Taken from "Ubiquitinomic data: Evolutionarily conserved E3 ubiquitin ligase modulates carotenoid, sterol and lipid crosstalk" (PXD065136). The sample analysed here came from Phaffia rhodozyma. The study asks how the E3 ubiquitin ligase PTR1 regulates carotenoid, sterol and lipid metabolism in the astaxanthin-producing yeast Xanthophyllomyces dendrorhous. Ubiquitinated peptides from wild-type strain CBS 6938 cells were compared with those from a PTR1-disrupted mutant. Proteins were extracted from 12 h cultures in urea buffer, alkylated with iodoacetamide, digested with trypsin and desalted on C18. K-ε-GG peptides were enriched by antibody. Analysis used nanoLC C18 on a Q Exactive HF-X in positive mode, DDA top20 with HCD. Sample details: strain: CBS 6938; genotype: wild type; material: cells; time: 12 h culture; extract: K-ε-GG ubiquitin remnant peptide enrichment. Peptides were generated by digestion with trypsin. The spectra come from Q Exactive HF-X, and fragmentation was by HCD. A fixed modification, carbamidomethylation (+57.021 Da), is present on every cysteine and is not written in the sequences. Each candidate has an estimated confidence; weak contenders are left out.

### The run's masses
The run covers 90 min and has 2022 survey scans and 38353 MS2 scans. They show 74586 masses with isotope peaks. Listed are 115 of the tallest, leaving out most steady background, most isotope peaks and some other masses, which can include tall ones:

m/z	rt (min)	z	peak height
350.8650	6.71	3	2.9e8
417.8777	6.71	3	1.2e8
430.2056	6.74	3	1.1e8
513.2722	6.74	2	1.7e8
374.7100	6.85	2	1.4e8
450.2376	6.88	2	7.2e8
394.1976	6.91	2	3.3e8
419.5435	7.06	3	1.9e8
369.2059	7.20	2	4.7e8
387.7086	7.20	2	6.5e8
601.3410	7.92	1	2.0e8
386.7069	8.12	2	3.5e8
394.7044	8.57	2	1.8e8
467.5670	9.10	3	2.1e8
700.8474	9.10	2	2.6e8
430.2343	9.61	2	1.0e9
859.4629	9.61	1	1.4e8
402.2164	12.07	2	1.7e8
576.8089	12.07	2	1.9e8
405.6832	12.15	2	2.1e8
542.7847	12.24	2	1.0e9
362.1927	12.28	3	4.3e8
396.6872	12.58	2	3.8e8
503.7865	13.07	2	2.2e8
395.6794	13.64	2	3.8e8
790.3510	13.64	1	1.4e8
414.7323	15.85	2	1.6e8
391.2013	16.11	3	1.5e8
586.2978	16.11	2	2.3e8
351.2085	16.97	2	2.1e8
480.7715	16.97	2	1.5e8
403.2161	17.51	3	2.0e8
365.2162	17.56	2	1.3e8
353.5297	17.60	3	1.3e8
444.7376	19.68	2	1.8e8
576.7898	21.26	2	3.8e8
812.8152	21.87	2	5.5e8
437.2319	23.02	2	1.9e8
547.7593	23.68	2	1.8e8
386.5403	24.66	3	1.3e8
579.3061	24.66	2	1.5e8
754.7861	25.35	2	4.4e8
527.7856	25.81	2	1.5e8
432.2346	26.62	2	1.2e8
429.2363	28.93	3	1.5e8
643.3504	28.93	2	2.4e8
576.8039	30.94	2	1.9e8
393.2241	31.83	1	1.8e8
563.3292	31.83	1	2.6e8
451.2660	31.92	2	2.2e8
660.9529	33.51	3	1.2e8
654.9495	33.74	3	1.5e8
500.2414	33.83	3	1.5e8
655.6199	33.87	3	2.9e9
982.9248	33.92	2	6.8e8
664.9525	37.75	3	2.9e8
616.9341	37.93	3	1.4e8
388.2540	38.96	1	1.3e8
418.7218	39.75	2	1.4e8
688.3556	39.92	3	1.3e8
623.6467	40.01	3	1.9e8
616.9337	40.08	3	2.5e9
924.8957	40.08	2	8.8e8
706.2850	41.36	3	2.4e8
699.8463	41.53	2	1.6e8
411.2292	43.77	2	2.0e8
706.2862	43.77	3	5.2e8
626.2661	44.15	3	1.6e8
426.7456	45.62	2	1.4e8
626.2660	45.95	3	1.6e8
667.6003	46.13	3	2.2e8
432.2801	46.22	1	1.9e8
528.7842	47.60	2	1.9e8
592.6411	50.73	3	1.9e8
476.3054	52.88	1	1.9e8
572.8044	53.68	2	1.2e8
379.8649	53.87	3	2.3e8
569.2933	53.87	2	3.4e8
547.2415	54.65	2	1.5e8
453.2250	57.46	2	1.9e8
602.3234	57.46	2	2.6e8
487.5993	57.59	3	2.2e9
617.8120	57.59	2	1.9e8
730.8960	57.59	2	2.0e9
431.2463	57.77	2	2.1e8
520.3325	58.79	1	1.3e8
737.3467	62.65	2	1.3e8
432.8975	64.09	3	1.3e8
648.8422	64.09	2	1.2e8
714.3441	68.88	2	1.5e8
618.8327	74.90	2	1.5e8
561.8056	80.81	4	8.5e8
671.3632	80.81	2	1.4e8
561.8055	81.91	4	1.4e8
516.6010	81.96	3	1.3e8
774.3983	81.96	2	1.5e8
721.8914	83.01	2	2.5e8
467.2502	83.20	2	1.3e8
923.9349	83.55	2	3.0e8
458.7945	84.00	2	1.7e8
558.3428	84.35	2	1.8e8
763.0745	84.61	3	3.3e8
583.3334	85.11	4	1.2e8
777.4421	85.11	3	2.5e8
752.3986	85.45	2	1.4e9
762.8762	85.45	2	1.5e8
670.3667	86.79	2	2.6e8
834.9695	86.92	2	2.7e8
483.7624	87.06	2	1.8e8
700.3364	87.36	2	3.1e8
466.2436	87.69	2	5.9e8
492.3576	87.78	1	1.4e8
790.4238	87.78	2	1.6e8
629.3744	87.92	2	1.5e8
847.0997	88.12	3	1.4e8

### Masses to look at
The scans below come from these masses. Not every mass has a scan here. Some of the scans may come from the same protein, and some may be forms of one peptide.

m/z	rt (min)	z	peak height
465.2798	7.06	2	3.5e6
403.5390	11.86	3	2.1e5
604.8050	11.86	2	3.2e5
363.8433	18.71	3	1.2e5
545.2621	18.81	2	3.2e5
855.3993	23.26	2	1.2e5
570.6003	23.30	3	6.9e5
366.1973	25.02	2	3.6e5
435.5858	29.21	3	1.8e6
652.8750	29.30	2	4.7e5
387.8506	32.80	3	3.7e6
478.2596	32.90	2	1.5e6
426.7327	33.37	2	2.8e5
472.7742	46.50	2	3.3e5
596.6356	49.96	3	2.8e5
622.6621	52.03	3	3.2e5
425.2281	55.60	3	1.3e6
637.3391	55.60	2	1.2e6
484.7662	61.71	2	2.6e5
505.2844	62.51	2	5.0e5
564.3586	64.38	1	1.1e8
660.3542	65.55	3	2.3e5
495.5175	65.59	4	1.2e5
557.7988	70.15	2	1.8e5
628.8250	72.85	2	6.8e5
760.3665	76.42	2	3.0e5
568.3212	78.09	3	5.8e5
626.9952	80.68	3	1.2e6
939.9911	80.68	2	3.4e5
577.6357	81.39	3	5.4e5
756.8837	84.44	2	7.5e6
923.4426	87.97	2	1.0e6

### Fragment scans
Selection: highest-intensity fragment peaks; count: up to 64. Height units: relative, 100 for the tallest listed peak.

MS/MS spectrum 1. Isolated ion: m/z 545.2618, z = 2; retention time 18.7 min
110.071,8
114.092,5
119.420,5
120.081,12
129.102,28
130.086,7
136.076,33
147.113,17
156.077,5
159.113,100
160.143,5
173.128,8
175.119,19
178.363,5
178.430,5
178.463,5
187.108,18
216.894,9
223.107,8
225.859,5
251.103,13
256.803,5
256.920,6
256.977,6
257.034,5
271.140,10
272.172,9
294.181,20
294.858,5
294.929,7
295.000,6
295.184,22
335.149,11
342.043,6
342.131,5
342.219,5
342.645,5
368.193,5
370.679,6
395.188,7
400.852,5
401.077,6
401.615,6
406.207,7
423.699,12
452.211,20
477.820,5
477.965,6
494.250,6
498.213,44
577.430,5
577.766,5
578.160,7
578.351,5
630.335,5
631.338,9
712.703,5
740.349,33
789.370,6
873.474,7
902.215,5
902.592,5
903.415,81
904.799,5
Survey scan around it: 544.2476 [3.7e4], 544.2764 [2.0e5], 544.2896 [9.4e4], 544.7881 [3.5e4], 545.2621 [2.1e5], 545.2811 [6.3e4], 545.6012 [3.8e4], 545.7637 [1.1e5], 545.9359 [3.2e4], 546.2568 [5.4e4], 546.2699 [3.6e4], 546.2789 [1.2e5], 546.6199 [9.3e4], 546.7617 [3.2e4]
Fragment matches: 136.076 (immonium Y), 159.113 (a2), 175.119 (y1), 187.108 (b2), 335.149 (y2), 370.679 (y4++), 406.207 (int(YK[GG])), 452.211 (y5++), 498.213 (y3), 740.349 (y4), 903.415 (y5)
Hits: {"SVYK[GG]YCR": "very high, 99%"}
From: DNA-directed RNA polymerase subunit (A0A0F7SRL9, Phaffia rhodozyma)

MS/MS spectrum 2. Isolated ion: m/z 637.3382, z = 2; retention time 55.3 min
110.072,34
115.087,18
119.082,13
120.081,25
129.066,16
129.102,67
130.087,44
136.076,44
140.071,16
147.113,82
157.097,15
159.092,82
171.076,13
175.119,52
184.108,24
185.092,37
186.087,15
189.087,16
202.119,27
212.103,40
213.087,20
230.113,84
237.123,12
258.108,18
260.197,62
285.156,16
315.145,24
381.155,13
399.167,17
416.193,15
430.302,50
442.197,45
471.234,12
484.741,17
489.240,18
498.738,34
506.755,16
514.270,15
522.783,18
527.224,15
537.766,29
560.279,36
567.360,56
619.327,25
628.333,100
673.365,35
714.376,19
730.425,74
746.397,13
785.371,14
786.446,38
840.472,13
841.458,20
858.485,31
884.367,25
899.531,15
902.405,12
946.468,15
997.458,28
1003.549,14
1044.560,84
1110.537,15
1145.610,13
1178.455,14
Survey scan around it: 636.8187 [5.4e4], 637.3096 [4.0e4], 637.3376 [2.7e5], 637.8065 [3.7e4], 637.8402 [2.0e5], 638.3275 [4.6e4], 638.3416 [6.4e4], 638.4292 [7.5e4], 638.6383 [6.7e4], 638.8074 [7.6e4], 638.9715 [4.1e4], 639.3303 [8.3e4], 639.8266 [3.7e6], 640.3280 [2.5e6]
Fragment matches: 110.072 (immonium H), 129.102 (y1-H2O), 130.087 (y1-NH3), 136.076 (immonium Y), 147.113 (y1), 159.092 (immonium W), 202.119 (a2), 212.103 (b2-H2O), 213.087 (b2-NH3), 230.113 (b2), 260.197 (y2), 315.145 (int(WQ)), 399.167 (b3-NH3), 416.193 (b3), 430.302 (y4), 442.197 (b7-H2O++), 471.234 (int(YHGI)), 498.738 (b8-H2O++), 514.270 (y8-NH3++), 522.783 (y8++), 527.224 (b4-NH3), 567.360 (y5), 628.333 (parent-H2O++), 730.425 (y6), 841.458 (y7-NH3), 858.485 (y7), 884.367 (b7-NH3), 997.458 (b8-NH3), 1044.560 (y8), 1110.537 (b9-NH3), 1145.610 (y9)
Hits: {"QTWQYHGIIK": "very high, 99%"}
From: assimilatory sulfite reductase (NADPH) (A0A0F7SFS4, Phaffia rhodozyma)

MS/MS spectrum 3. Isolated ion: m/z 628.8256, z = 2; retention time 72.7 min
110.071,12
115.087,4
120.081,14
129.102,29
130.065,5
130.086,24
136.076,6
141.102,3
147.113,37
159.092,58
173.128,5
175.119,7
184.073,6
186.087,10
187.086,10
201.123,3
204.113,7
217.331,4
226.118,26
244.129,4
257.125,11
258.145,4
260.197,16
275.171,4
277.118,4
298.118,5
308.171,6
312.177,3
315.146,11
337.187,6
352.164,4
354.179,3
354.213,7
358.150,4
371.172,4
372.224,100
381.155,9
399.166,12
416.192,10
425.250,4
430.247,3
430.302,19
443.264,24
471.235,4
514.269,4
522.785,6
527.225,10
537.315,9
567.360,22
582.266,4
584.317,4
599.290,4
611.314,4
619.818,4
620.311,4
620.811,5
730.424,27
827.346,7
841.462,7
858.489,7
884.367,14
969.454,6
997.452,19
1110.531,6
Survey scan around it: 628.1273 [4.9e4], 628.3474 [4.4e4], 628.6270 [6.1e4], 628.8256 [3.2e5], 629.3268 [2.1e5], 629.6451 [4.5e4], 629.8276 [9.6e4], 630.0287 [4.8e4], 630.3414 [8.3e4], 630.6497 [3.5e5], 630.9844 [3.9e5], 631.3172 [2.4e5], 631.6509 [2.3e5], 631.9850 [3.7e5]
Against scan 2, the neutral mass is about 17.03 Da lighter. Shared peaks include scan 2's y1, y2, y4, y5, y6, y7 and y8++. Shifted by that mass: that scan's b3 to 399.166.
Fragment matches: 110.071 (immonium H), 129.102 (y1-H2O), 130.086 (y1-NH3), 136.076 (immonium Y), 147.113 (y1), 159.092 (immonium W), 260.197 (y2), 308.171 (int(HGI)), 315.146 (int(WQ)), 358.150 (int(YHG)), 371.172 (a3), 381.155 (b3-H2O), 399.166 (b3), 416.192 (int(TWQ)), 430.302 (y4), 471.235 (int(YHGI)), 514.269 (y8-NH3++), 522.785 (y8++), 527.225 (b4), 567.360 (y5), 619.818 (parent-H2O++), 620.311 (parent-NH3++), 620.811 (parent-NH3++ iso1), 730.424 (y6), 827.346 (b6), 841.462 (y7-NH3), 858.489 (y7), 884.367 (b7), 969.454 (a8), 997.452 (b8), 1110.531 (b9)
Hits: {"[Gln->pyro-Glu]-QTWQYHGIIK": "very high, 99%"}
From: assimilatory sulfite reductase (NADPH) (A0A0F7SFS4, Phaffia rhodozyma)

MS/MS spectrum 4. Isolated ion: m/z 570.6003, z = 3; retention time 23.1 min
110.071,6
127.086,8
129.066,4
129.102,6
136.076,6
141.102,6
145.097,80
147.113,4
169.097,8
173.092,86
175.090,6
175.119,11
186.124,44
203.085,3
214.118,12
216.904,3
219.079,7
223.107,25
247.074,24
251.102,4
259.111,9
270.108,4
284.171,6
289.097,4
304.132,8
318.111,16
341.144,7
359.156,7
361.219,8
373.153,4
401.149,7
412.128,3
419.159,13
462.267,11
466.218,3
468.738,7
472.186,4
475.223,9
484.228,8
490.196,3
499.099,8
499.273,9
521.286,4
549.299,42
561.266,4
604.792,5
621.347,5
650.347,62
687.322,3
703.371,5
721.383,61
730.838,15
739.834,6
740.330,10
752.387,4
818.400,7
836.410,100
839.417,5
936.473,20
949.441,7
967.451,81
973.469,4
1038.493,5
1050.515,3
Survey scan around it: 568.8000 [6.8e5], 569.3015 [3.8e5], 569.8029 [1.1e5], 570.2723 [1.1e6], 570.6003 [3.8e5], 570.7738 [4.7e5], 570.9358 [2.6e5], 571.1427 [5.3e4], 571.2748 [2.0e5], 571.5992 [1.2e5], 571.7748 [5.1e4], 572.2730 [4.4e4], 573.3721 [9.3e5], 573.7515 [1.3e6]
Fragment matches: 110.071 (immonium H), 129.102 (y1-H2O), 147.113 (y1), 186.124 (a2), 214.118 (b2), 284.171 (y2), 468.738 (y8++), 604.792 (y11++), 621.347 (y5), 739.834 (y13-H2O++), 740.330 (y13-NH3++), 752.387 (y6), 839.417 (y7), 936.473 (y8), 1050.515 (y9)
Hits: {"NVQCSANPSMSHLHK": "high, 90%"}
From: assimilatory sulfite reductase (NADPH) (A0A0F7SFS4, Phaffia rhodozyma)
Further peaks fit a co-eluting peptide: TAMDATSTSVR, 2+, precursor 570.27. Ions: 173.092 (b2), 175.119 (y1), 304.132 (b3), 361.219 (y3), 419.159 (b4), 462.267 (y4), 490.196 (b5), 549.299 (y5), 650.347 (y6), 721.383 (y7), 836.410 (y8), 967.451 (y9), 1038.493 (y10)

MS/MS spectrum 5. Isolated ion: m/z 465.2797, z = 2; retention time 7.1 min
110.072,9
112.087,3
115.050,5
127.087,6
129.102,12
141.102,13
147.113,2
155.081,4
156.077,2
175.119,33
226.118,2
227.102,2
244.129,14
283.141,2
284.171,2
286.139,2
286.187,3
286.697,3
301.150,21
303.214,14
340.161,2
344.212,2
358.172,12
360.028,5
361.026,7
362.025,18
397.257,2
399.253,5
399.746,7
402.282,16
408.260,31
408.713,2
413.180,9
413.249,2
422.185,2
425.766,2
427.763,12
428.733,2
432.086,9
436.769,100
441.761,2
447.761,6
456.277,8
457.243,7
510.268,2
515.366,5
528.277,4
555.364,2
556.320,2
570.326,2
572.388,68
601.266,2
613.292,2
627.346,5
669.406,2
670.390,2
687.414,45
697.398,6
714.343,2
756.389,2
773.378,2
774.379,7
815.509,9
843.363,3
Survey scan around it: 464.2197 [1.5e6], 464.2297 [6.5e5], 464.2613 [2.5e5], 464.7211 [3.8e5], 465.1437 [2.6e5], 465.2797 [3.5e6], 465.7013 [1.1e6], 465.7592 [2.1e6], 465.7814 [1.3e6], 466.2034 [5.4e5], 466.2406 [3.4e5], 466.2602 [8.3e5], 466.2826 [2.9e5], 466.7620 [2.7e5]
Fragment matches: 112.087 (immonium R-NH3), 175.119 (y1), 286.187 (y2-NH3), 303.214 (y2), 402.282 (y3), 456.277 (parent-H2O++), 510.268 (b4-H2O), 528.277 (b4), 627.346 (b5)
Hits: {"LEERVKR": "moderate, 65%"}

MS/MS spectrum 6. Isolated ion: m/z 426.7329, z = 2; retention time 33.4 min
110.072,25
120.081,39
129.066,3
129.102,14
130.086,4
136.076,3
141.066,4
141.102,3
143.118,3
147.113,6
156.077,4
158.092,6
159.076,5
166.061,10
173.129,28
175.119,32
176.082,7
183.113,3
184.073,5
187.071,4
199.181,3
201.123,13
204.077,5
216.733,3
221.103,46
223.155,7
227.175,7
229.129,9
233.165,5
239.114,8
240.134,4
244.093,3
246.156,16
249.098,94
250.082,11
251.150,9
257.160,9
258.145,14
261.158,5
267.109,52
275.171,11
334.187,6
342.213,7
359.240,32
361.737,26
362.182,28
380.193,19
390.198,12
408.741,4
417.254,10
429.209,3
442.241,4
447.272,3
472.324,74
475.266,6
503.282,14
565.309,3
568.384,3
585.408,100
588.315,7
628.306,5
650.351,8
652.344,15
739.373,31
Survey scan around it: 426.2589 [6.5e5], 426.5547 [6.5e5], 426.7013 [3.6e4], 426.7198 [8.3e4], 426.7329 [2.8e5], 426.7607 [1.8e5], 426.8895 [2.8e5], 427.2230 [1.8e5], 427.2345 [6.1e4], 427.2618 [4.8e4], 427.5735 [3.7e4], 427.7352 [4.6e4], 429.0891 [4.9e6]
Fragment matches: 136.076 (immonium Y), 158.092 (y1-NH3), 173.129 (a2), 175.119 (y1), 183.113 (b2-H2O), 201.123 (b2), 565.309 (y4), 652.344 (y5), 739.373 (y6)
Hits: {"ISSNYLR": "moderate, 75%"}
From: assimilatory sulfite reductase (NADPH) (A0A0F7SFS4, Phaffia rhodozyma), if the peptide is right
Further peaks fit a co-eluting peptide: EHLLLAR, 2+, precursor 426.26. Ions: 246.156 (y2), 267.109 (b2), 359.240 (y3), 380.193 (b3), 472.324 (y4), 585.408 (y5)

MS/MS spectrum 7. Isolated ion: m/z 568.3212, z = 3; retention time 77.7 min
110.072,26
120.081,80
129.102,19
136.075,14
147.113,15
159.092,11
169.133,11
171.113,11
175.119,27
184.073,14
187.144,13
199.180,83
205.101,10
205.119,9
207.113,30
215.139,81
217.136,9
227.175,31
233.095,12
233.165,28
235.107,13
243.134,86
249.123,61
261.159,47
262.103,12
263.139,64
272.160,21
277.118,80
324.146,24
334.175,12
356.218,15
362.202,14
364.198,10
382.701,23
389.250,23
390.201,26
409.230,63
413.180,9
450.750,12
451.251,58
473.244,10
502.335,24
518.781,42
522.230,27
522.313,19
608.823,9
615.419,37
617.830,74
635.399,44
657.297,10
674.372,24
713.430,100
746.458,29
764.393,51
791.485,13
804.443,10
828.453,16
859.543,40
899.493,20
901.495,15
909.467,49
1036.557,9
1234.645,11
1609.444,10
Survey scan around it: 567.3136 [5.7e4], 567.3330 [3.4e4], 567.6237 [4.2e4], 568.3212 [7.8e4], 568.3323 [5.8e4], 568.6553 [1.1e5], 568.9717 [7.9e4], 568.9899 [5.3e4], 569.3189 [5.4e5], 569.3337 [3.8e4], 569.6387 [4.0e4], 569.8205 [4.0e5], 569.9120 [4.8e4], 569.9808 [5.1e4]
Fragment matches: 110.072 (immonium H), 175.119 (y1), 215.139 (a2), 243.134 (b2), 272.160 (int(IAS)), 356.218 (b3), 518.781 (y10++), 522.230 (int(PTHAD)), 608.823 (y12-H2O++), 617.830 (y12++), 674.372 (y13++), 713.430 (y7), 828.453 (y8), 899.493 (y9), 1036.557 (y10), 1234.645 (y12)
Hits: {"IEILPTHADPGLIASR": "very high, 99%"}
From: assimilatory sulfite reductase (NADPH) (A0A0F7SFS4, Phaffia rhodozyma)

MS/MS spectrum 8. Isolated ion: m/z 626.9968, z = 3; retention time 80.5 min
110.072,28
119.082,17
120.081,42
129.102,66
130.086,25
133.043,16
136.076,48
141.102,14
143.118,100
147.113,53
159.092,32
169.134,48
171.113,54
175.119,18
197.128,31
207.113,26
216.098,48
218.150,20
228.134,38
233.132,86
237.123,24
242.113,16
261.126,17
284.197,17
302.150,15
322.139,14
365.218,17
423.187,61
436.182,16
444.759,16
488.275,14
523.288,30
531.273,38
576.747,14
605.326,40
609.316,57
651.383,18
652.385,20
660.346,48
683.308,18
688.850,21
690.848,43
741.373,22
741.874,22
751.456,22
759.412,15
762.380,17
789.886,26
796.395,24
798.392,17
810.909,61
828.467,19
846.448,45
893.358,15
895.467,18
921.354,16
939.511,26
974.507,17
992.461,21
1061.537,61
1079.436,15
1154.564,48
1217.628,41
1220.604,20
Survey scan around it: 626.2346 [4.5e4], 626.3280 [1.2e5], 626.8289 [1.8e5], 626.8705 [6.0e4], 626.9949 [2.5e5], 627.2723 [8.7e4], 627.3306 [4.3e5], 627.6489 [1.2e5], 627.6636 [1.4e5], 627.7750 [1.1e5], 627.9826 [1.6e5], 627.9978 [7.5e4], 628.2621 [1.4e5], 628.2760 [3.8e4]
Fragment matches: 110.072 (immonium H), 120.081 (immonium F), 129.102 (y1-H2O), 130.086 (y1-NH3), 136.076 (immonium Y), 143.118 (a2), 147.113 (y1), 171.113 (b2), 216.098 (int(NT)), 218.150 (y2), 228.134 (int(IN)), 284.197 (b3), 322.139 (int(TYG)), 365.218 (y3), 436.182 (int(NTYG)), 523.288 (y5), 531.273 (y10++), 609.316 (y12++), 660.346 (y6), 690.848 (y13++), 741.373 (y14++), 741.874 (y14++ iso1), 759.412 (y7), 789.886 (y15-NH3++), 798.392 (y15++), 846.448 (y8), 974.507 (y9), 1061.537 (y10), 1217.628 (y12)
Hits: {"GLINTYGVSQSVHSAFAK": "very high, 99%"}
From: assimilatory sulfite reductase (NADPH) (A0A0F7SFS4, Phaffia rhodozyma)

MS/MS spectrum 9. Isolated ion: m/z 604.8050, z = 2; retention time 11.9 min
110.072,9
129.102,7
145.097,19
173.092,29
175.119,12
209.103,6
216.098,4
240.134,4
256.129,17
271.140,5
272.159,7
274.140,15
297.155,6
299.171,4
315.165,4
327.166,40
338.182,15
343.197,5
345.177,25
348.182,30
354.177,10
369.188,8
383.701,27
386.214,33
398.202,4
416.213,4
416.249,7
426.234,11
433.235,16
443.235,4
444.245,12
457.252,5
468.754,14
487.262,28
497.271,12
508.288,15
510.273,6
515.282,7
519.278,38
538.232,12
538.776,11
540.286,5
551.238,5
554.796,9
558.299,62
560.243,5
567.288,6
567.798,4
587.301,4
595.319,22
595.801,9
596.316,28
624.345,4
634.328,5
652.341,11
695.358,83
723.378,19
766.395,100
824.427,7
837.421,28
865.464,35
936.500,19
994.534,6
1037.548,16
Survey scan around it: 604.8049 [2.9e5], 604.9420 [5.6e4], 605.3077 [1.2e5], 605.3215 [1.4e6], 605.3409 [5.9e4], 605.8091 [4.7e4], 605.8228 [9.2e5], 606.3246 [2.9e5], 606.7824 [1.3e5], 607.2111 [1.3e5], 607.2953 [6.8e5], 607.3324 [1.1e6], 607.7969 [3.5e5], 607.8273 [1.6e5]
Fragment matches: 175.119 (y1), 338.182 (y2), 354.177 (b2-H2O), 508.288 (y4), 540.286 (y8++), 595.319 (y5), 595.801 (parent-H2O++), 723.378 (y6), 837.421 (y7)
Hits: {"EK[GG]NQSGIYR": "high, 90%"}
From: Uncharacterized protein (A0A0F7SV67, Phaffia rhodozyma)

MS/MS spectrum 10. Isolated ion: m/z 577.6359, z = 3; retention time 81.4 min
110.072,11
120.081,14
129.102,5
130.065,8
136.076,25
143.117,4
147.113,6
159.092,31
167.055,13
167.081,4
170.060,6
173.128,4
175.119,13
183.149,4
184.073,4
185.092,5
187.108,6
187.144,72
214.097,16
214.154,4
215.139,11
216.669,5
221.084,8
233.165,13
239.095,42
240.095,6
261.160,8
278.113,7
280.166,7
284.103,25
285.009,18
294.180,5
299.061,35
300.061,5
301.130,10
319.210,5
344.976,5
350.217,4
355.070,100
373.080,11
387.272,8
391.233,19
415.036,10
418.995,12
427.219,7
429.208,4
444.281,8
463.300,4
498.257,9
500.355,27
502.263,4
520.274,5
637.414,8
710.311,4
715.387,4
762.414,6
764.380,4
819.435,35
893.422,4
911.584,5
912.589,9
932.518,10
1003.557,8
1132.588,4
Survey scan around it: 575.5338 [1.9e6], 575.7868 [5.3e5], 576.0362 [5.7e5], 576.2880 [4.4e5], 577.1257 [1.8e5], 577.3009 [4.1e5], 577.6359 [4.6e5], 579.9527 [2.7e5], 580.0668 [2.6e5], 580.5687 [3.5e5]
Fragment matches: 120.081 (immonium F), 129.102 (y1-H2O), 147.113 (y1), 159.092 (immonium W), 284.103 (b2-NH3), 294.180 (y2), 301.130 (b2), 391.233 (y3), 427.219 (int(PSLE)), 429.208 (int(GK[GG]E)), 498.257 (int(PSLEA)), 502.263 (y4-H2O), 520.274 (y4), 710.311 (b6-NH3), 715.387 (y12++), 762.414 (y5), 819.435 (y6), 932.518 (y7), 1003.557 (y8), 1132.588 (y9)
Hits: {"WNPSLEAIGK[GG]EPFK at M+1": "very high, 99%"}
From: assimilatory sulfite reductase (NADPH) (A0A0F7SFS4, Phaffia rhodozyma)

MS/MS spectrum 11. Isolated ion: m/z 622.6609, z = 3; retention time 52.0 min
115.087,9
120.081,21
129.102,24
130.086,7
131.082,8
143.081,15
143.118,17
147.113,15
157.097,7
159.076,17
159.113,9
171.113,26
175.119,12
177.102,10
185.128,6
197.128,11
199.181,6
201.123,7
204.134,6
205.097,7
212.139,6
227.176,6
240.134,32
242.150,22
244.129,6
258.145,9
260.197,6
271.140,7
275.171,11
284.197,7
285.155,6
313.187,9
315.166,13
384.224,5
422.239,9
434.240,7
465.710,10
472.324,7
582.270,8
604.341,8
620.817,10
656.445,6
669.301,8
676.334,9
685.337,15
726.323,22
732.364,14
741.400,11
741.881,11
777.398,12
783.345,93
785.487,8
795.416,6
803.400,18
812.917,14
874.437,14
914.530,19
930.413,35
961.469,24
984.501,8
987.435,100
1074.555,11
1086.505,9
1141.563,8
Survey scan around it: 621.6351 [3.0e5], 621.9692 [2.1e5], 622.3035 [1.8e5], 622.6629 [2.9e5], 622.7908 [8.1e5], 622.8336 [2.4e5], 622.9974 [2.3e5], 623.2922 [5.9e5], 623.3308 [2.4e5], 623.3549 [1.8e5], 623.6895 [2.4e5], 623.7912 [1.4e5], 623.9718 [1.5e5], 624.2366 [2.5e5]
Fragment matches: 115.087 (a2), 129.102 (y1-H2O), 130.086 (y1-NH3), 143.081 (b2), 147.113 (y1), 204.134 (y2), 242.150 (b3), 258.145 (y3-NH3), 275.171 (y3), 313.187 (b4), 384.224 (b5), 604.341 (y5), 620.817 (y11++), 676.334 (y12-H2O++), 685.337 (y12++), 741.400 (y6), 741.881 (y13++), 777.398 (y14++), 812.917 (y15++), 1141.563 (y10)
Hits: {"AAVAALEVDDAVHSK[GG]AGK": "very high, 99%"}
From: assimilatory sulfite reductase (NADPH) (A0A0F7SFS4, Phaffia rhodozyma)
Further peaks fit a co-eluting peptide: ASVGFGGSCFQK, 2+, precursor 622.79. Ions: 159.076 (b2), 315.166 (b4), 422.239 (y3), 582.270 (y4), 669.301 (y5), 726.323 (y6), 783.345 (y7), 930.413 (y8), 987.435 (y9), 1086.505 (y10)

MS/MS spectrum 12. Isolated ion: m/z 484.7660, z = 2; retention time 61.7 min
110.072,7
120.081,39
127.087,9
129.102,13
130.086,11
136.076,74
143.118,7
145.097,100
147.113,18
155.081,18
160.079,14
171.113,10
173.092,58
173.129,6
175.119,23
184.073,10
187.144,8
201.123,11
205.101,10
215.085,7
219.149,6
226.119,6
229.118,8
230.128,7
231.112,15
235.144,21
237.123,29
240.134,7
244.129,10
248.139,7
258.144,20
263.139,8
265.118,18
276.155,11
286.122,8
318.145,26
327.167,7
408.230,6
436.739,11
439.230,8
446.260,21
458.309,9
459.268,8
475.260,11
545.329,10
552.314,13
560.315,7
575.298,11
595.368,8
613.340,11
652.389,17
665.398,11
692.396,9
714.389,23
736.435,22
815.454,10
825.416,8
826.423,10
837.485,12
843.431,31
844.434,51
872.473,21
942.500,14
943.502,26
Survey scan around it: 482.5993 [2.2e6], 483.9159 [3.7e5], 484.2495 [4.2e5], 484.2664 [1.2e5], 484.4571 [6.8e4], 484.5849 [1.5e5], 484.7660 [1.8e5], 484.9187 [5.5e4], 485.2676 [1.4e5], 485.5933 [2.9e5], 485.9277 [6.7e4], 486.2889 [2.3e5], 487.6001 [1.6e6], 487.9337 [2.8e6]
Fragment matches: 136.076 (immonium Y), 175.119 (y1), 205.101 (a2), 215.085 (b2-H2O), 286.122 (b3-H2O), 439.230 (y3), 552.314 (y4), 613.340 (b6-H2O), 665.398 (y5), 736.435 (y6), 837.485 (y7)
Hits: {"MTALLTYR": "very high, 99%"}
From: Homoserine o-acetyltransferase (A0A0F7SSM7, Phaffia rhodozyma)

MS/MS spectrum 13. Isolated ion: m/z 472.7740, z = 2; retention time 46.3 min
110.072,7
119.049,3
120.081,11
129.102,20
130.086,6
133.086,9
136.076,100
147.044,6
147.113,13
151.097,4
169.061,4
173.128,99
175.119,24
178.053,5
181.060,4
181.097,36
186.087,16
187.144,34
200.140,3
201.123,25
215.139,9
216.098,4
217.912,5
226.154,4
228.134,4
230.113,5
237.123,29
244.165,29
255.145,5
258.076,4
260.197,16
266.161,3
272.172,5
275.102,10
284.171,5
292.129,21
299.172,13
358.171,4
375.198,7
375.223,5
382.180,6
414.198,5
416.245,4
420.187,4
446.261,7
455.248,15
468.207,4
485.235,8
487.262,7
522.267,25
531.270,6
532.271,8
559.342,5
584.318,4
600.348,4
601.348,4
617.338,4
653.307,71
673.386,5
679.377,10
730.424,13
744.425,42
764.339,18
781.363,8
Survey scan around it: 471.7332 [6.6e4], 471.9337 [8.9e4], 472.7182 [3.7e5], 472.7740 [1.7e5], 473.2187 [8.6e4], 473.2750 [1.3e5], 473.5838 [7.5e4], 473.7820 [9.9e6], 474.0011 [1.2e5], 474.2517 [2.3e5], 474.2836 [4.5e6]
Fragment matches: 129.102 (y1-H2O), 130.086 (y1-NH3), 147.113 (y1), 173.128 (a2), 201.123 (b2), 244.165 (a3), 260.197 (y2), 299.172 (int(ANI)), 375.223 (y3), 414.198 (int(NIAD)), 446.261 (y4), 559.342 (y5), 673.386 (y6), 744.425 (y7)
Hits: {"TVANIADIK": "very high, 99%"}
From: Uncharacterized protein (A0A0F7SV67, Phaffia rhodozyma)
Further peaks fit a co-eluting peptide: YQMFAER, 2+, precursor 472.72. Ions: 175.119 (y1), 292.129 (b2), 375.198 (y3), 522.267 (y4), 653.307 (y5), 781.363 (y6)

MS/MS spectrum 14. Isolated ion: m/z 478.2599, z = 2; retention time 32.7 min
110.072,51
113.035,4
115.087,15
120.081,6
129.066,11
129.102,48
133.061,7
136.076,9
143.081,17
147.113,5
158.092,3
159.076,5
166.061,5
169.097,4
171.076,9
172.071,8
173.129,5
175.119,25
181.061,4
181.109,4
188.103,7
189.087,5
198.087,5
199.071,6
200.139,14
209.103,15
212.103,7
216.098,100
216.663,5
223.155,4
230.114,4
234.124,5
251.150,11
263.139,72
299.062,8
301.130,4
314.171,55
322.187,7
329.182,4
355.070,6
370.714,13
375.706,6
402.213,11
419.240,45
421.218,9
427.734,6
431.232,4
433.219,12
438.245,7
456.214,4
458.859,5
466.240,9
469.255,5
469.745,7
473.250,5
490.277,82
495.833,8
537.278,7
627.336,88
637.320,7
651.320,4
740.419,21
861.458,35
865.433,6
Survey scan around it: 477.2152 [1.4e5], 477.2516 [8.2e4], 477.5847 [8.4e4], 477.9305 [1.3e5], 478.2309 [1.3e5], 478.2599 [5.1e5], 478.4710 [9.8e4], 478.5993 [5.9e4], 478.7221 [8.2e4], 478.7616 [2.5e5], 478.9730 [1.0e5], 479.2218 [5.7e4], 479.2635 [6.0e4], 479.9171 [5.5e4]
Fragment matches: 110.072 (immonium H), 120.081 (immonium F), 158.092 (y1-NH3), 169.097 (int(AP)), 175.119 (y1), 181.109 (int(HA-CO)), 188.103 (a2), 198.087 (b2-H2O), 199.071 (b2-NH3), 209.103 (int(HA)), 216.098 (b2), 223.155 (int(IH-CO)), 251.150 (int(IH)), 314.171 (y5++), 322.187 (y2), 329.182 (b3), 370.714 (y6++), 402.213 (y3-NH3), 419.240 (y3), 427.734 (y7++), 438.245 (a4), 466.240 (b4), 469.255 (parent-H2O++), 469.745 (parent-NH3++), 473.250 (y4-NH3), 490.277 (y4), 537.278 (b5), 627.336 (y5), 740.419 (y6)
Hits: {"TNIHAPFR": "very high, 99%"}
From: Small ribosomal subunit protein bS18m (A0A0F7SIN8, Phaffia rhodozyma)

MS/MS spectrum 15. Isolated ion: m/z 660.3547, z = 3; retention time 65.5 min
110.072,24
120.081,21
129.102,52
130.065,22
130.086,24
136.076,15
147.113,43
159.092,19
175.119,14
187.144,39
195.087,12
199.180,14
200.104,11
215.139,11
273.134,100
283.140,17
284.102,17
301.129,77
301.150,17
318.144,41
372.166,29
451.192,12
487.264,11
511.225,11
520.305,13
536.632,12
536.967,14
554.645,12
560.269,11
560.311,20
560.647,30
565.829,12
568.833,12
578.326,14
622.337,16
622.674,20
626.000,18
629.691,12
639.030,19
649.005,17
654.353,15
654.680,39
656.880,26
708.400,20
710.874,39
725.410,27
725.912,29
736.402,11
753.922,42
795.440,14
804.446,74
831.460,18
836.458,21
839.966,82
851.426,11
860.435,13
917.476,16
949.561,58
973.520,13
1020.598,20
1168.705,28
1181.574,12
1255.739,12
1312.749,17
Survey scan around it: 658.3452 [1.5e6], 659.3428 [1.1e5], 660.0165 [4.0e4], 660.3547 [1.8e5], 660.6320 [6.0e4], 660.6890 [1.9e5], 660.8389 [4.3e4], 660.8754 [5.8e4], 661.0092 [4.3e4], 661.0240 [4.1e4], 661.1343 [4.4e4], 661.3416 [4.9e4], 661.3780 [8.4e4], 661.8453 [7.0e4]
Fragment matches: 110.072 (immonium H), 129.102 (y1-H2O), 130.086 (y1-NH3), 147.113 (y1), 159.092 (immonium W), 195.087 (int(GH)), 273.134 (a2), 284.102 (b2-NH3), 301.129 (b2), 372.166 (b3), 536.632 (y16+++), 536.967 (y16+++ iso1), 560.311 (y17+++), 560.647 (y17+++ iso1), 622.337 (y18+++), 622.674 (y18+++ iso1), 654.353 (parent-H2O+++), 654.680 (parent-NH3+++), 656.880 (y13++), 725.410 (y14++), 725.912 (y14++ iso1), 753.922 (y15++), 795.440 (y16-H2O++), 804.446 (y16++), 839.966 (y17++), 851.426 (b17-H2O++), 860.435 (b17++), 1168.705 (y11), 1255.739 (y12), 1312.749 (y13)
Hits: {"NWATGHGSPLSLRPASSLK": "very high, 99%"}
From: Uncharacterized protein (A0A0F7SV67, Phaffia rhodozyma)

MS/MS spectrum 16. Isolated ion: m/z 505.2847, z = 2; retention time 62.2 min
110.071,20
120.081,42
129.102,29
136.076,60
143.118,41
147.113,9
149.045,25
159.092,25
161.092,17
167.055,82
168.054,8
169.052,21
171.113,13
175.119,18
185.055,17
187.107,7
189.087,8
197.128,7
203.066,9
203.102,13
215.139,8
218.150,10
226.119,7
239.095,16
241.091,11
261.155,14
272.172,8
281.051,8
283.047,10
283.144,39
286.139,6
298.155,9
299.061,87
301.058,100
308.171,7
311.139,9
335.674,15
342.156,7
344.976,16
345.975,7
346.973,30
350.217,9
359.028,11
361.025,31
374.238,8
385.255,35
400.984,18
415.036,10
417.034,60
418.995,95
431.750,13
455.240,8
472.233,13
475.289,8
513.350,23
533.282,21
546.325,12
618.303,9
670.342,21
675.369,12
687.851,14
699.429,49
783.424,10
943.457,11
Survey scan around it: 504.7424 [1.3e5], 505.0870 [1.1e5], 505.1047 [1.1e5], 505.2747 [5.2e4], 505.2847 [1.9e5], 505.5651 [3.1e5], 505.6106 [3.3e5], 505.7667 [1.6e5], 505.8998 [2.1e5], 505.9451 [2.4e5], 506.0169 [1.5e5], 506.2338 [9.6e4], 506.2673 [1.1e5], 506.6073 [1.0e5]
Fragment matches: 120.081 (immonium F), 136.076 (immonium Y), 159.092 (immonium W), 175.119 (y1), 283.144 (a2), 311.139 (b2), 350.217 (y5++), 385.255 (y3), 431.750 (y6++), 513.350 (y4), 699.429 (y5)
Hits: {"FYWKPLR": "very high, 99%"}
From: Uncharacterized protein (A0A0F7SV67, Phaffia rhodozyma)

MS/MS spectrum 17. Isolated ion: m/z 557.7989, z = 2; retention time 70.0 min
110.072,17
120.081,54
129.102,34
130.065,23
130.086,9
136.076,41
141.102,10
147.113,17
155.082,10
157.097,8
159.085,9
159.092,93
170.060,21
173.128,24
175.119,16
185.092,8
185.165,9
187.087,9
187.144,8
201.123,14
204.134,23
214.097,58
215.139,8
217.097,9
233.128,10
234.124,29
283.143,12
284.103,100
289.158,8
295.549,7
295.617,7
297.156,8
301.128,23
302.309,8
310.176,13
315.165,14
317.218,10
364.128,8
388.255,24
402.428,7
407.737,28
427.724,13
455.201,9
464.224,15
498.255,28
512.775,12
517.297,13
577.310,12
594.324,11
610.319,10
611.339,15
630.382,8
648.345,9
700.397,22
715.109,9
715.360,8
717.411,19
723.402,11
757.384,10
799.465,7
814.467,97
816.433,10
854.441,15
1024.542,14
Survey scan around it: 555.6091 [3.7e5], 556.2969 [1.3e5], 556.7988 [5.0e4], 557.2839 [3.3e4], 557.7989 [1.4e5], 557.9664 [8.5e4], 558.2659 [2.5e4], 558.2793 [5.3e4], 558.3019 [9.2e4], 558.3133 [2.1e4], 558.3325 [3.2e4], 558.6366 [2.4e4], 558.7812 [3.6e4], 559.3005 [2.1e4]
Fragment matches: 129.102 (y1-H2O), 130.086 (y1-NH3), 147.113 (y1), 159.092 (immonium W), 204.134 (y2), 284.103 (b2-NH3), 301.128 (b2), 317.218 (y3), 388.255 (y4), 407.737 (y8++), 498.255 (int(PSLEA)), 517.297 (y5), 611.339 (int(PSLEAI)), 630.382 (y6), 717.411 (y7), 814.467 (y8)
Hits: {"WNPSLEAIGK": "very high, 99%"}
From: assimilatory sulfite reductase (NADPH) (A0A0F7SFS4, Phaffia rhodozyma)

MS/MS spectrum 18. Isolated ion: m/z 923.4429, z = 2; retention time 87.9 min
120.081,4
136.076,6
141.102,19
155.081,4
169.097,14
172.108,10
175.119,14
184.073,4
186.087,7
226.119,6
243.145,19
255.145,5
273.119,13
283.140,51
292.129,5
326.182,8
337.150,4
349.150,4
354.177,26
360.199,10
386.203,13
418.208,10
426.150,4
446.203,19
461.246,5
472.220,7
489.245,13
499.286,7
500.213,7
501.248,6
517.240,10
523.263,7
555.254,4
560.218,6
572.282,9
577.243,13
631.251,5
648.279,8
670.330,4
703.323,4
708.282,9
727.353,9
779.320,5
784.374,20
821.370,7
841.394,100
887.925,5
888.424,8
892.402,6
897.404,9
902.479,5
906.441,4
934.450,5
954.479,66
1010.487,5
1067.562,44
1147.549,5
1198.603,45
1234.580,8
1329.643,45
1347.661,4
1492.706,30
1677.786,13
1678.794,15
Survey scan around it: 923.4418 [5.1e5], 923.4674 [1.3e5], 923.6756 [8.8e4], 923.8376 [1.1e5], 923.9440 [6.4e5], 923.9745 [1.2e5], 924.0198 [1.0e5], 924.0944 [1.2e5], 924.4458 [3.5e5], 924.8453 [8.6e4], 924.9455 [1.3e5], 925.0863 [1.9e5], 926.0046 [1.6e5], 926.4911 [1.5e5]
Fragment matches: 120.081 (immonium F), 136.076 (immonium Y), 141.102 (a2), 155.081 (int(PG)), 169.097 (b2), 175.119 (y1), 186.087 (int(GQ)), 226.119 (b3), 283.140 (int(PGQ)), 292.129 (int(QY)), 326.182 (a4), 337.150 (b4-NH3), 349.150 (int(GQY)), 354.177 (b4), 360.199 (y3), 426.150 (int(YMM)), 446.203 (int(PGQY)), 489.245 (a5), 500.213 (b5-NH3), 517.240 (b5), 523.263 (y4), 577.243 (int(PGQYM)), 631.251 (b6-NH3), 648.279 (b6), 670.330 (y5), 708.282 (int(PGQYMM)), 727.353 (y6), 779.320 (b7), 784.374 (y7), 841.394 (y8), 887.925 (y16++), 888.424 (y16++ iso1), 892.402 (b8), 954.479 (y9), 1067.562 (y10), 1198.603 (y11), 1329.643 (y12), 1492.706 (y13), 1677.786 (y15), 1678.794 (y15 iso1)
Hits: {"APGQYMMLLGGGFYGQR": "very high, 99%"}
From: assimilatory sulfite reductase (NADPH) (A0A0F7SFS4, Phaffia rhodozyma)

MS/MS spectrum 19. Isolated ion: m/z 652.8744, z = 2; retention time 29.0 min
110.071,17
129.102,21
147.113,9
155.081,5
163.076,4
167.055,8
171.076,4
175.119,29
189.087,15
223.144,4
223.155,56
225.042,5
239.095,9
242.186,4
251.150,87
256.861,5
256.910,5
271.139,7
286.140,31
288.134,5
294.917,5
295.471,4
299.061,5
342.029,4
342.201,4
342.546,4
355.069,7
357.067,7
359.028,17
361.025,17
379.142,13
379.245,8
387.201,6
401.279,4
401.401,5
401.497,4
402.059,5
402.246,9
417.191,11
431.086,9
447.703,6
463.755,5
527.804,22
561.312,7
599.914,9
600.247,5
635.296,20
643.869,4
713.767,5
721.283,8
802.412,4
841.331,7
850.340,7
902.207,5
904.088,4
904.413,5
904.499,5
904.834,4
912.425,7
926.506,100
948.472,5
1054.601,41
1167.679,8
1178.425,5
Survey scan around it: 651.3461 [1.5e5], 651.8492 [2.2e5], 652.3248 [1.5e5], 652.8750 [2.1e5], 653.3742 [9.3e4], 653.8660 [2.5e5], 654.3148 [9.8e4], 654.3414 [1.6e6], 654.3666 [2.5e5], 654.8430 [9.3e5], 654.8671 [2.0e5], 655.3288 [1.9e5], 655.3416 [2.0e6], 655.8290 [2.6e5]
Fragment matches: 110.071 (immonium H), 175.119 (y1), 223.155 (a2), 242.186 (int(LK)), 251.150 (b2), 379.245 (b3), 402.246 (y3), 463.755 (y8++), 527.804 (y9++), 643.869 (parent-H2O++), 926.506 (y8), 1054.601 (y9), 1167.679 (y10)
Hits: {"HLKPAIQDINR": "high, 95%"}
From: assimilatory sulfite reductase (NADPH) (A0A0F7SFS4, Phaffia rhodozyma)

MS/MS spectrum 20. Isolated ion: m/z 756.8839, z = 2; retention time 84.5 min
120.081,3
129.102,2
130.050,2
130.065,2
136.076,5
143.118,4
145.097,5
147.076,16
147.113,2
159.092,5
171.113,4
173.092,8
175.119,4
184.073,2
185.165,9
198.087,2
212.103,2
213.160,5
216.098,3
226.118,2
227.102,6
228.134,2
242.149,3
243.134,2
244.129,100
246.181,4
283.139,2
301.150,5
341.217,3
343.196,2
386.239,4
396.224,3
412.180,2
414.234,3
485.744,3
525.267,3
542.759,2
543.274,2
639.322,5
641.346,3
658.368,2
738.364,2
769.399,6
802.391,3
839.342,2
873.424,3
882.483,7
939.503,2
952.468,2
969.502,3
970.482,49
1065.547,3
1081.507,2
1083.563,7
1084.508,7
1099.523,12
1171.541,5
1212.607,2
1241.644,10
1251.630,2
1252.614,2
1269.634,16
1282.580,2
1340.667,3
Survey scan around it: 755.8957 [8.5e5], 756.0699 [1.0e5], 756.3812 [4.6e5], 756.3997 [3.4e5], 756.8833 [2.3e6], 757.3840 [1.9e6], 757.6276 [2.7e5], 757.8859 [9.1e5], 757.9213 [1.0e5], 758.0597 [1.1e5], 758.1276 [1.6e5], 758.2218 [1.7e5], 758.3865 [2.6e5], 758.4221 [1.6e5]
Fragment matches: 120.081 (immonium F), 136.076 (immonium Y), 143.118 (int(GL-CO)), 145.097 (a2), 171.113 (int(GL)), 173.092 (b2), 175.119 (y1), 226.118 (b3-H2O), 227.102 (int(EP)), 242.149 (int(AGL)), 243.134 (int(LE)), 244.129 (b3), 283.139 (b4-H2O), 301.150 (b4), 386.239 (a5), 396.224 (b5-H2O), 414.234 (b5), 485.744 (y8++), 525.267 (b6-H2O), 543.274 (b6), 639.322 (y5), 802.391 (y6), 873.424 (y7), 952.468 (y8-H2O), 970.482 (y8), 1081.507 (y9-H2O), 1099.523 (y9), 1212.607 (y10), 1269.634 (y11), 1340.667 (y12)
Hits: {"TAAGLEPAYSFMVR": "high, 90%"}
From: assimilatory sulfite reductase (NADPH) (A0A0F7SFS4, Phaffia rhodozyma)

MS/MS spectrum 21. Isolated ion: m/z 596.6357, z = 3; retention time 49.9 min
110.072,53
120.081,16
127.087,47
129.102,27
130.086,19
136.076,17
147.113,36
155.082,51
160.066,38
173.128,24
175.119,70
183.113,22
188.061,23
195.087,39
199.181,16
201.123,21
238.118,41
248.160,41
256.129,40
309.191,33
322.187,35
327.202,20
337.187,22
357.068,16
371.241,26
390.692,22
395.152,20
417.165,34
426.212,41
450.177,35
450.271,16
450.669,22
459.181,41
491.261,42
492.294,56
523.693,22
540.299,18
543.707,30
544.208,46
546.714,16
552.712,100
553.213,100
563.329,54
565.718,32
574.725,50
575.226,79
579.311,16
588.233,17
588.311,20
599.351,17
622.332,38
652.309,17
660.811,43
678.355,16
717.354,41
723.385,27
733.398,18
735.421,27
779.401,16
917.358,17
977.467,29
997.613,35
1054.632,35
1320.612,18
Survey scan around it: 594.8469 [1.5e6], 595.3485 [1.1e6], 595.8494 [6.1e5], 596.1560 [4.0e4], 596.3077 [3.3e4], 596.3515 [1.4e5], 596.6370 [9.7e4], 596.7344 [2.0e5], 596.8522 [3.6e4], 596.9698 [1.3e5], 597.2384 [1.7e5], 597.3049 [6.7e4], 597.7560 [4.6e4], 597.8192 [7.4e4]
Fragment matches: 127.087 (a2), 129.102 (y1-H2O), 130.086 (y1-NH3), 147.113 (y1), 155.082 (b2), 238.118 (b3-H2O), 248.160 (y2), 256.129 (b3), 327.202 (int(VLGG)), 337.187 (b4-H2O), 450.271 (b5-H2O), 491.261 (y4), 660.811 (y11++), 717.354 (y12++), 733.398 (y5), 977.467 (y7), 1320.612 (y11)
Hits: {"GPTVLGGTQDEK[GG]GWTK": "very high, 99%"}
From: Uncharacterized protein (A0A0F7SV67, Phaffia rhodozyma)

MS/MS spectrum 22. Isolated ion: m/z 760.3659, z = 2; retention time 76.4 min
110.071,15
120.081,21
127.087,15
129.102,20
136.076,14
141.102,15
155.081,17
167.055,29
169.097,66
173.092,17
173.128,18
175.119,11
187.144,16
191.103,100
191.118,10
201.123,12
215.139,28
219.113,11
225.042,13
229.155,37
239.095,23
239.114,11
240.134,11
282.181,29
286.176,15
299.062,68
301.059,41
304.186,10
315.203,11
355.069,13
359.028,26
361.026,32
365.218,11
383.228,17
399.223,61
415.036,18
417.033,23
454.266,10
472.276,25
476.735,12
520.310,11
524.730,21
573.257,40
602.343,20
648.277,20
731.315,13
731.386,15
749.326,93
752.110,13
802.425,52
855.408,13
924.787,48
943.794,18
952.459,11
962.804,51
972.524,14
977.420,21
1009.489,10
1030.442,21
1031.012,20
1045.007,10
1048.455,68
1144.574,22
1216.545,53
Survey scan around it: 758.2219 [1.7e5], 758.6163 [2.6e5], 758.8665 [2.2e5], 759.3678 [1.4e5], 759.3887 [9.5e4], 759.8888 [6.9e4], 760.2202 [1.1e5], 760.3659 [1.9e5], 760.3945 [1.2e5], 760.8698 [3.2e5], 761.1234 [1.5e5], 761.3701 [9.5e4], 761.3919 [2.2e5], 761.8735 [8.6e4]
Fragment matches: 110.071 (immonium H), 120.081 (immonium F), 136.076 (immonium Y), 173.092 (y2-H2O), 191.103 (y2), 191.118 (a2), 219.113 (b2), 240.134 (int(APA)), 282.181 (int(PAI)), 286.176 (y3-H2O), 304.186 (y3), 383.228 (int(PAIT)), 454.266 (y5-H2O), 472.276 (y5), 524.730 (b9++), 573.257 (b10++), 648.277 (b5), 731.315 (b6-H2O), 749.326 (b6), 977.420 (b8), 1030.442 (b9-H2O), 1048.455 (b9), 1216.545 (b11)
Hits: {"AFYEHTPMAPAITA": "very high, 99%"}
From: assimilatory sulfite reductase (NADPH) (A0A0F7SFS4, Phaffia rhodozyma)

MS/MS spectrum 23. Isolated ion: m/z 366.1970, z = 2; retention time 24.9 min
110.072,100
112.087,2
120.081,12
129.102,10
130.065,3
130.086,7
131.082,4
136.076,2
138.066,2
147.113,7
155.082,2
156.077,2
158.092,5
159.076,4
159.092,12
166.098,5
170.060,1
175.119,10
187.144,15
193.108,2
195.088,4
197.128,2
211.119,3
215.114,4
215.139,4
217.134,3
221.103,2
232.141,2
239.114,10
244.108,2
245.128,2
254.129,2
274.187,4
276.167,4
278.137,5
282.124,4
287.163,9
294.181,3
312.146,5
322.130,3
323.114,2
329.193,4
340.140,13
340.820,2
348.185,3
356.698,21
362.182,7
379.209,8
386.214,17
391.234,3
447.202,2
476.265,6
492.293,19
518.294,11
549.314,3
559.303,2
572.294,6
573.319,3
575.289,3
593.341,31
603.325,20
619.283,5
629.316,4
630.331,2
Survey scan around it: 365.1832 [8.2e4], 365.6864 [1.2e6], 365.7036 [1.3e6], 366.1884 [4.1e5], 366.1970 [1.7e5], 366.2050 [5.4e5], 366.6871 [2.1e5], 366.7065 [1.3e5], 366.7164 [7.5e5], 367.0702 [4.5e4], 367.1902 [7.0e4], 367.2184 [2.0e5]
Fragment matches: 112.087 (immonium R-NH3), 131.082 (a2), 158.092 (y1-NH3), 159.076 (b2), 175.119 (y1), 287.163 (y5++), 476.265 (y4), 573.319 (y5)
Hits: {"TGPGLMR": "low, 60%", "TMIGPGR": "very low, 15%"}
Another sequence also explains some of the peaks.
From: Predicted membrane protein (A0A0F7SVY8, Phaffia rhodozyma), if the peptide is right

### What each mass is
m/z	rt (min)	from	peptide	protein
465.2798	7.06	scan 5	LEERVKR (uncertain)	-
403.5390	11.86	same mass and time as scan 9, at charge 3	EK[GG]NQSGIYR	Uncharacterized protein (A0A0F7SV67)
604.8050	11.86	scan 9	EK[GG]NQSGIYR	Uncharacterized protein (A0A0F7SV67)
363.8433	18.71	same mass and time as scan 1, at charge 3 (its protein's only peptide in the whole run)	SVYK[GG]YCR	DNA-directed RNA polymerase subunit (A0A0F7SRL9) (rests on one peptide)
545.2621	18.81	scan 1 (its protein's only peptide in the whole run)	SVYK[GG]YCR	DNA-directed RNA polymerase subunit (A0A0F7SRL9) (rests on one peptide)
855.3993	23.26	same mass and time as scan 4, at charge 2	NVQCSANPSMSHLHK	assimilatory sulfite reductase (NADPH) (A0A0F7SFS4)
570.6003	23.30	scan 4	NVQCSANPSMSHLHK	assimilatory sulfite reductase (NADPH) (A0A0F7SFS4)
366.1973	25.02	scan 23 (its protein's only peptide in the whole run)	TGPGLMR (uncertain)	Predicted membrane protein (A0A0F7SVY8), if the peptide is right (rests on one peptide)
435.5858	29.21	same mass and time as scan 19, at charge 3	HLKPAIQDINR	assimilatory sulfite reductase (NADPH) (A0A0F7SFS4)
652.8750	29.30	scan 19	HLKPAIQDINR	assimilatory sulfite reductase (NADPH) (A0A0F7SFS4)
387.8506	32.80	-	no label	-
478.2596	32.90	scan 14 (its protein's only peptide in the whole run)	TNIHAPFR	Small ribosomal subunit protein bS18m (A0A0F7SIN8) (rests on one peptide)
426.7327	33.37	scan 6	ISSNYLR (uncertain)	assimilatory sulfite reductase (NADPH) (A0A0F7SFS4), if the peptide is right
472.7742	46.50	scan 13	TVANIADIK	Uncharacterized protein (A0A0F7SV67)
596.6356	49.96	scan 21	GPTVLGGTQDEK[GG]GWTK	Uncharacterized protein (A0A0F7SV67)
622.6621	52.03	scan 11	AAVAALEVDDAVHSK[GG]AGK	assimilatory sulfite reductase (NADPH) (A0A0F7SFS4)
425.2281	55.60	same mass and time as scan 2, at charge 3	QTWQYHGIIK	assimilatory sulfite reductase (NADPH) (A0A0F7SFS4)
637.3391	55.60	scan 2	QTWQYHGIIK	assimilatory sulfite reductase (NADPH) (A0A0F7SFS4)
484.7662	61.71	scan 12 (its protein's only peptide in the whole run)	MTALLTYR	Homoserine o-acetyltransferase (A0A0F7SSM7) (rests on one peptide)
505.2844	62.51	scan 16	FYWKPLR	Uncharacterized protein (A0A0F7SV67)
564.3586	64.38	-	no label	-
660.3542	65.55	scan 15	NWATGHGSPLSLRPASSLK	Uncharacterized protein (A0A0F7SV67)
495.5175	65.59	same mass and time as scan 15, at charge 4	NWATGHGSPLSLRPASSLK	Uncharacterized protein (A0A0F7SV67)
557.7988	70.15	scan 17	WNPSLEAIGK	assimilatory sulfite reductase (NADPH) (A0A0F7SFS4)
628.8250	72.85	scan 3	[Gln->pyro-Glu]-QTWQYHGIIK	assimilatory sulfite reductase (NADPH) (A0A0F7SFS4)
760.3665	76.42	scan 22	AFYEHTPMAPAITA	assimilatory sulfite reductase (NADPH) (A0A0F7SFS4)
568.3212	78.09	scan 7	IEILPTHADPGLIASR	assimilatory sulfite reductase (NADPH) (A0A0F7SFS4)
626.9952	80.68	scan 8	GLINTYGVSQSVHSAFAK	assimilatory sulfite reductase (NADPH) (A0A0F7SFS4)
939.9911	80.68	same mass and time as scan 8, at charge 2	GLINTYGVSQSVHSAFAK	assimilatory sulfite reductase (NADPH) (A0A0F7SFS4)
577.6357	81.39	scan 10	WNPSLEAIGK[GG]EPFK at M+1	assimilatory sulfite reductase (NADPH) (A0A0F7SFS4)
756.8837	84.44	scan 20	TAAGLEPAYSFMVR	assimilatory sulfite reductase (NADPH) (A0A0F7SFS4)
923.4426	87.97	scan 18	APGQYMMLLGGGFYGQR	assimilatory sulfite reductase (NADPH) (A0A0F7SFS4)

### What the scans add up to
- Scans 2, 3, 4, 7, 8, 10, 11, 17, 18, 19, 20 and 22: 11 peptides of assimilatory sulfite reductase (NADPH) (A0A0F7SFS4, Phaffia rhodozyma). These scans cover residues 40-55, 415-432, 449-466, 606-619, 910-923, 957-966, 968-978, 993-1007, 1342-1358 and 1411-1424 of its 1424 residues. Scan 6 may belong here too.
- Scans 9, 13, 15, 16 and 21: 5 peptides of Uncharacterized protein (A0A0F7SV67, Phaffia rhodozyma). These scans cover residues 51-87, 429-435 and 599-614 of its 636 residues.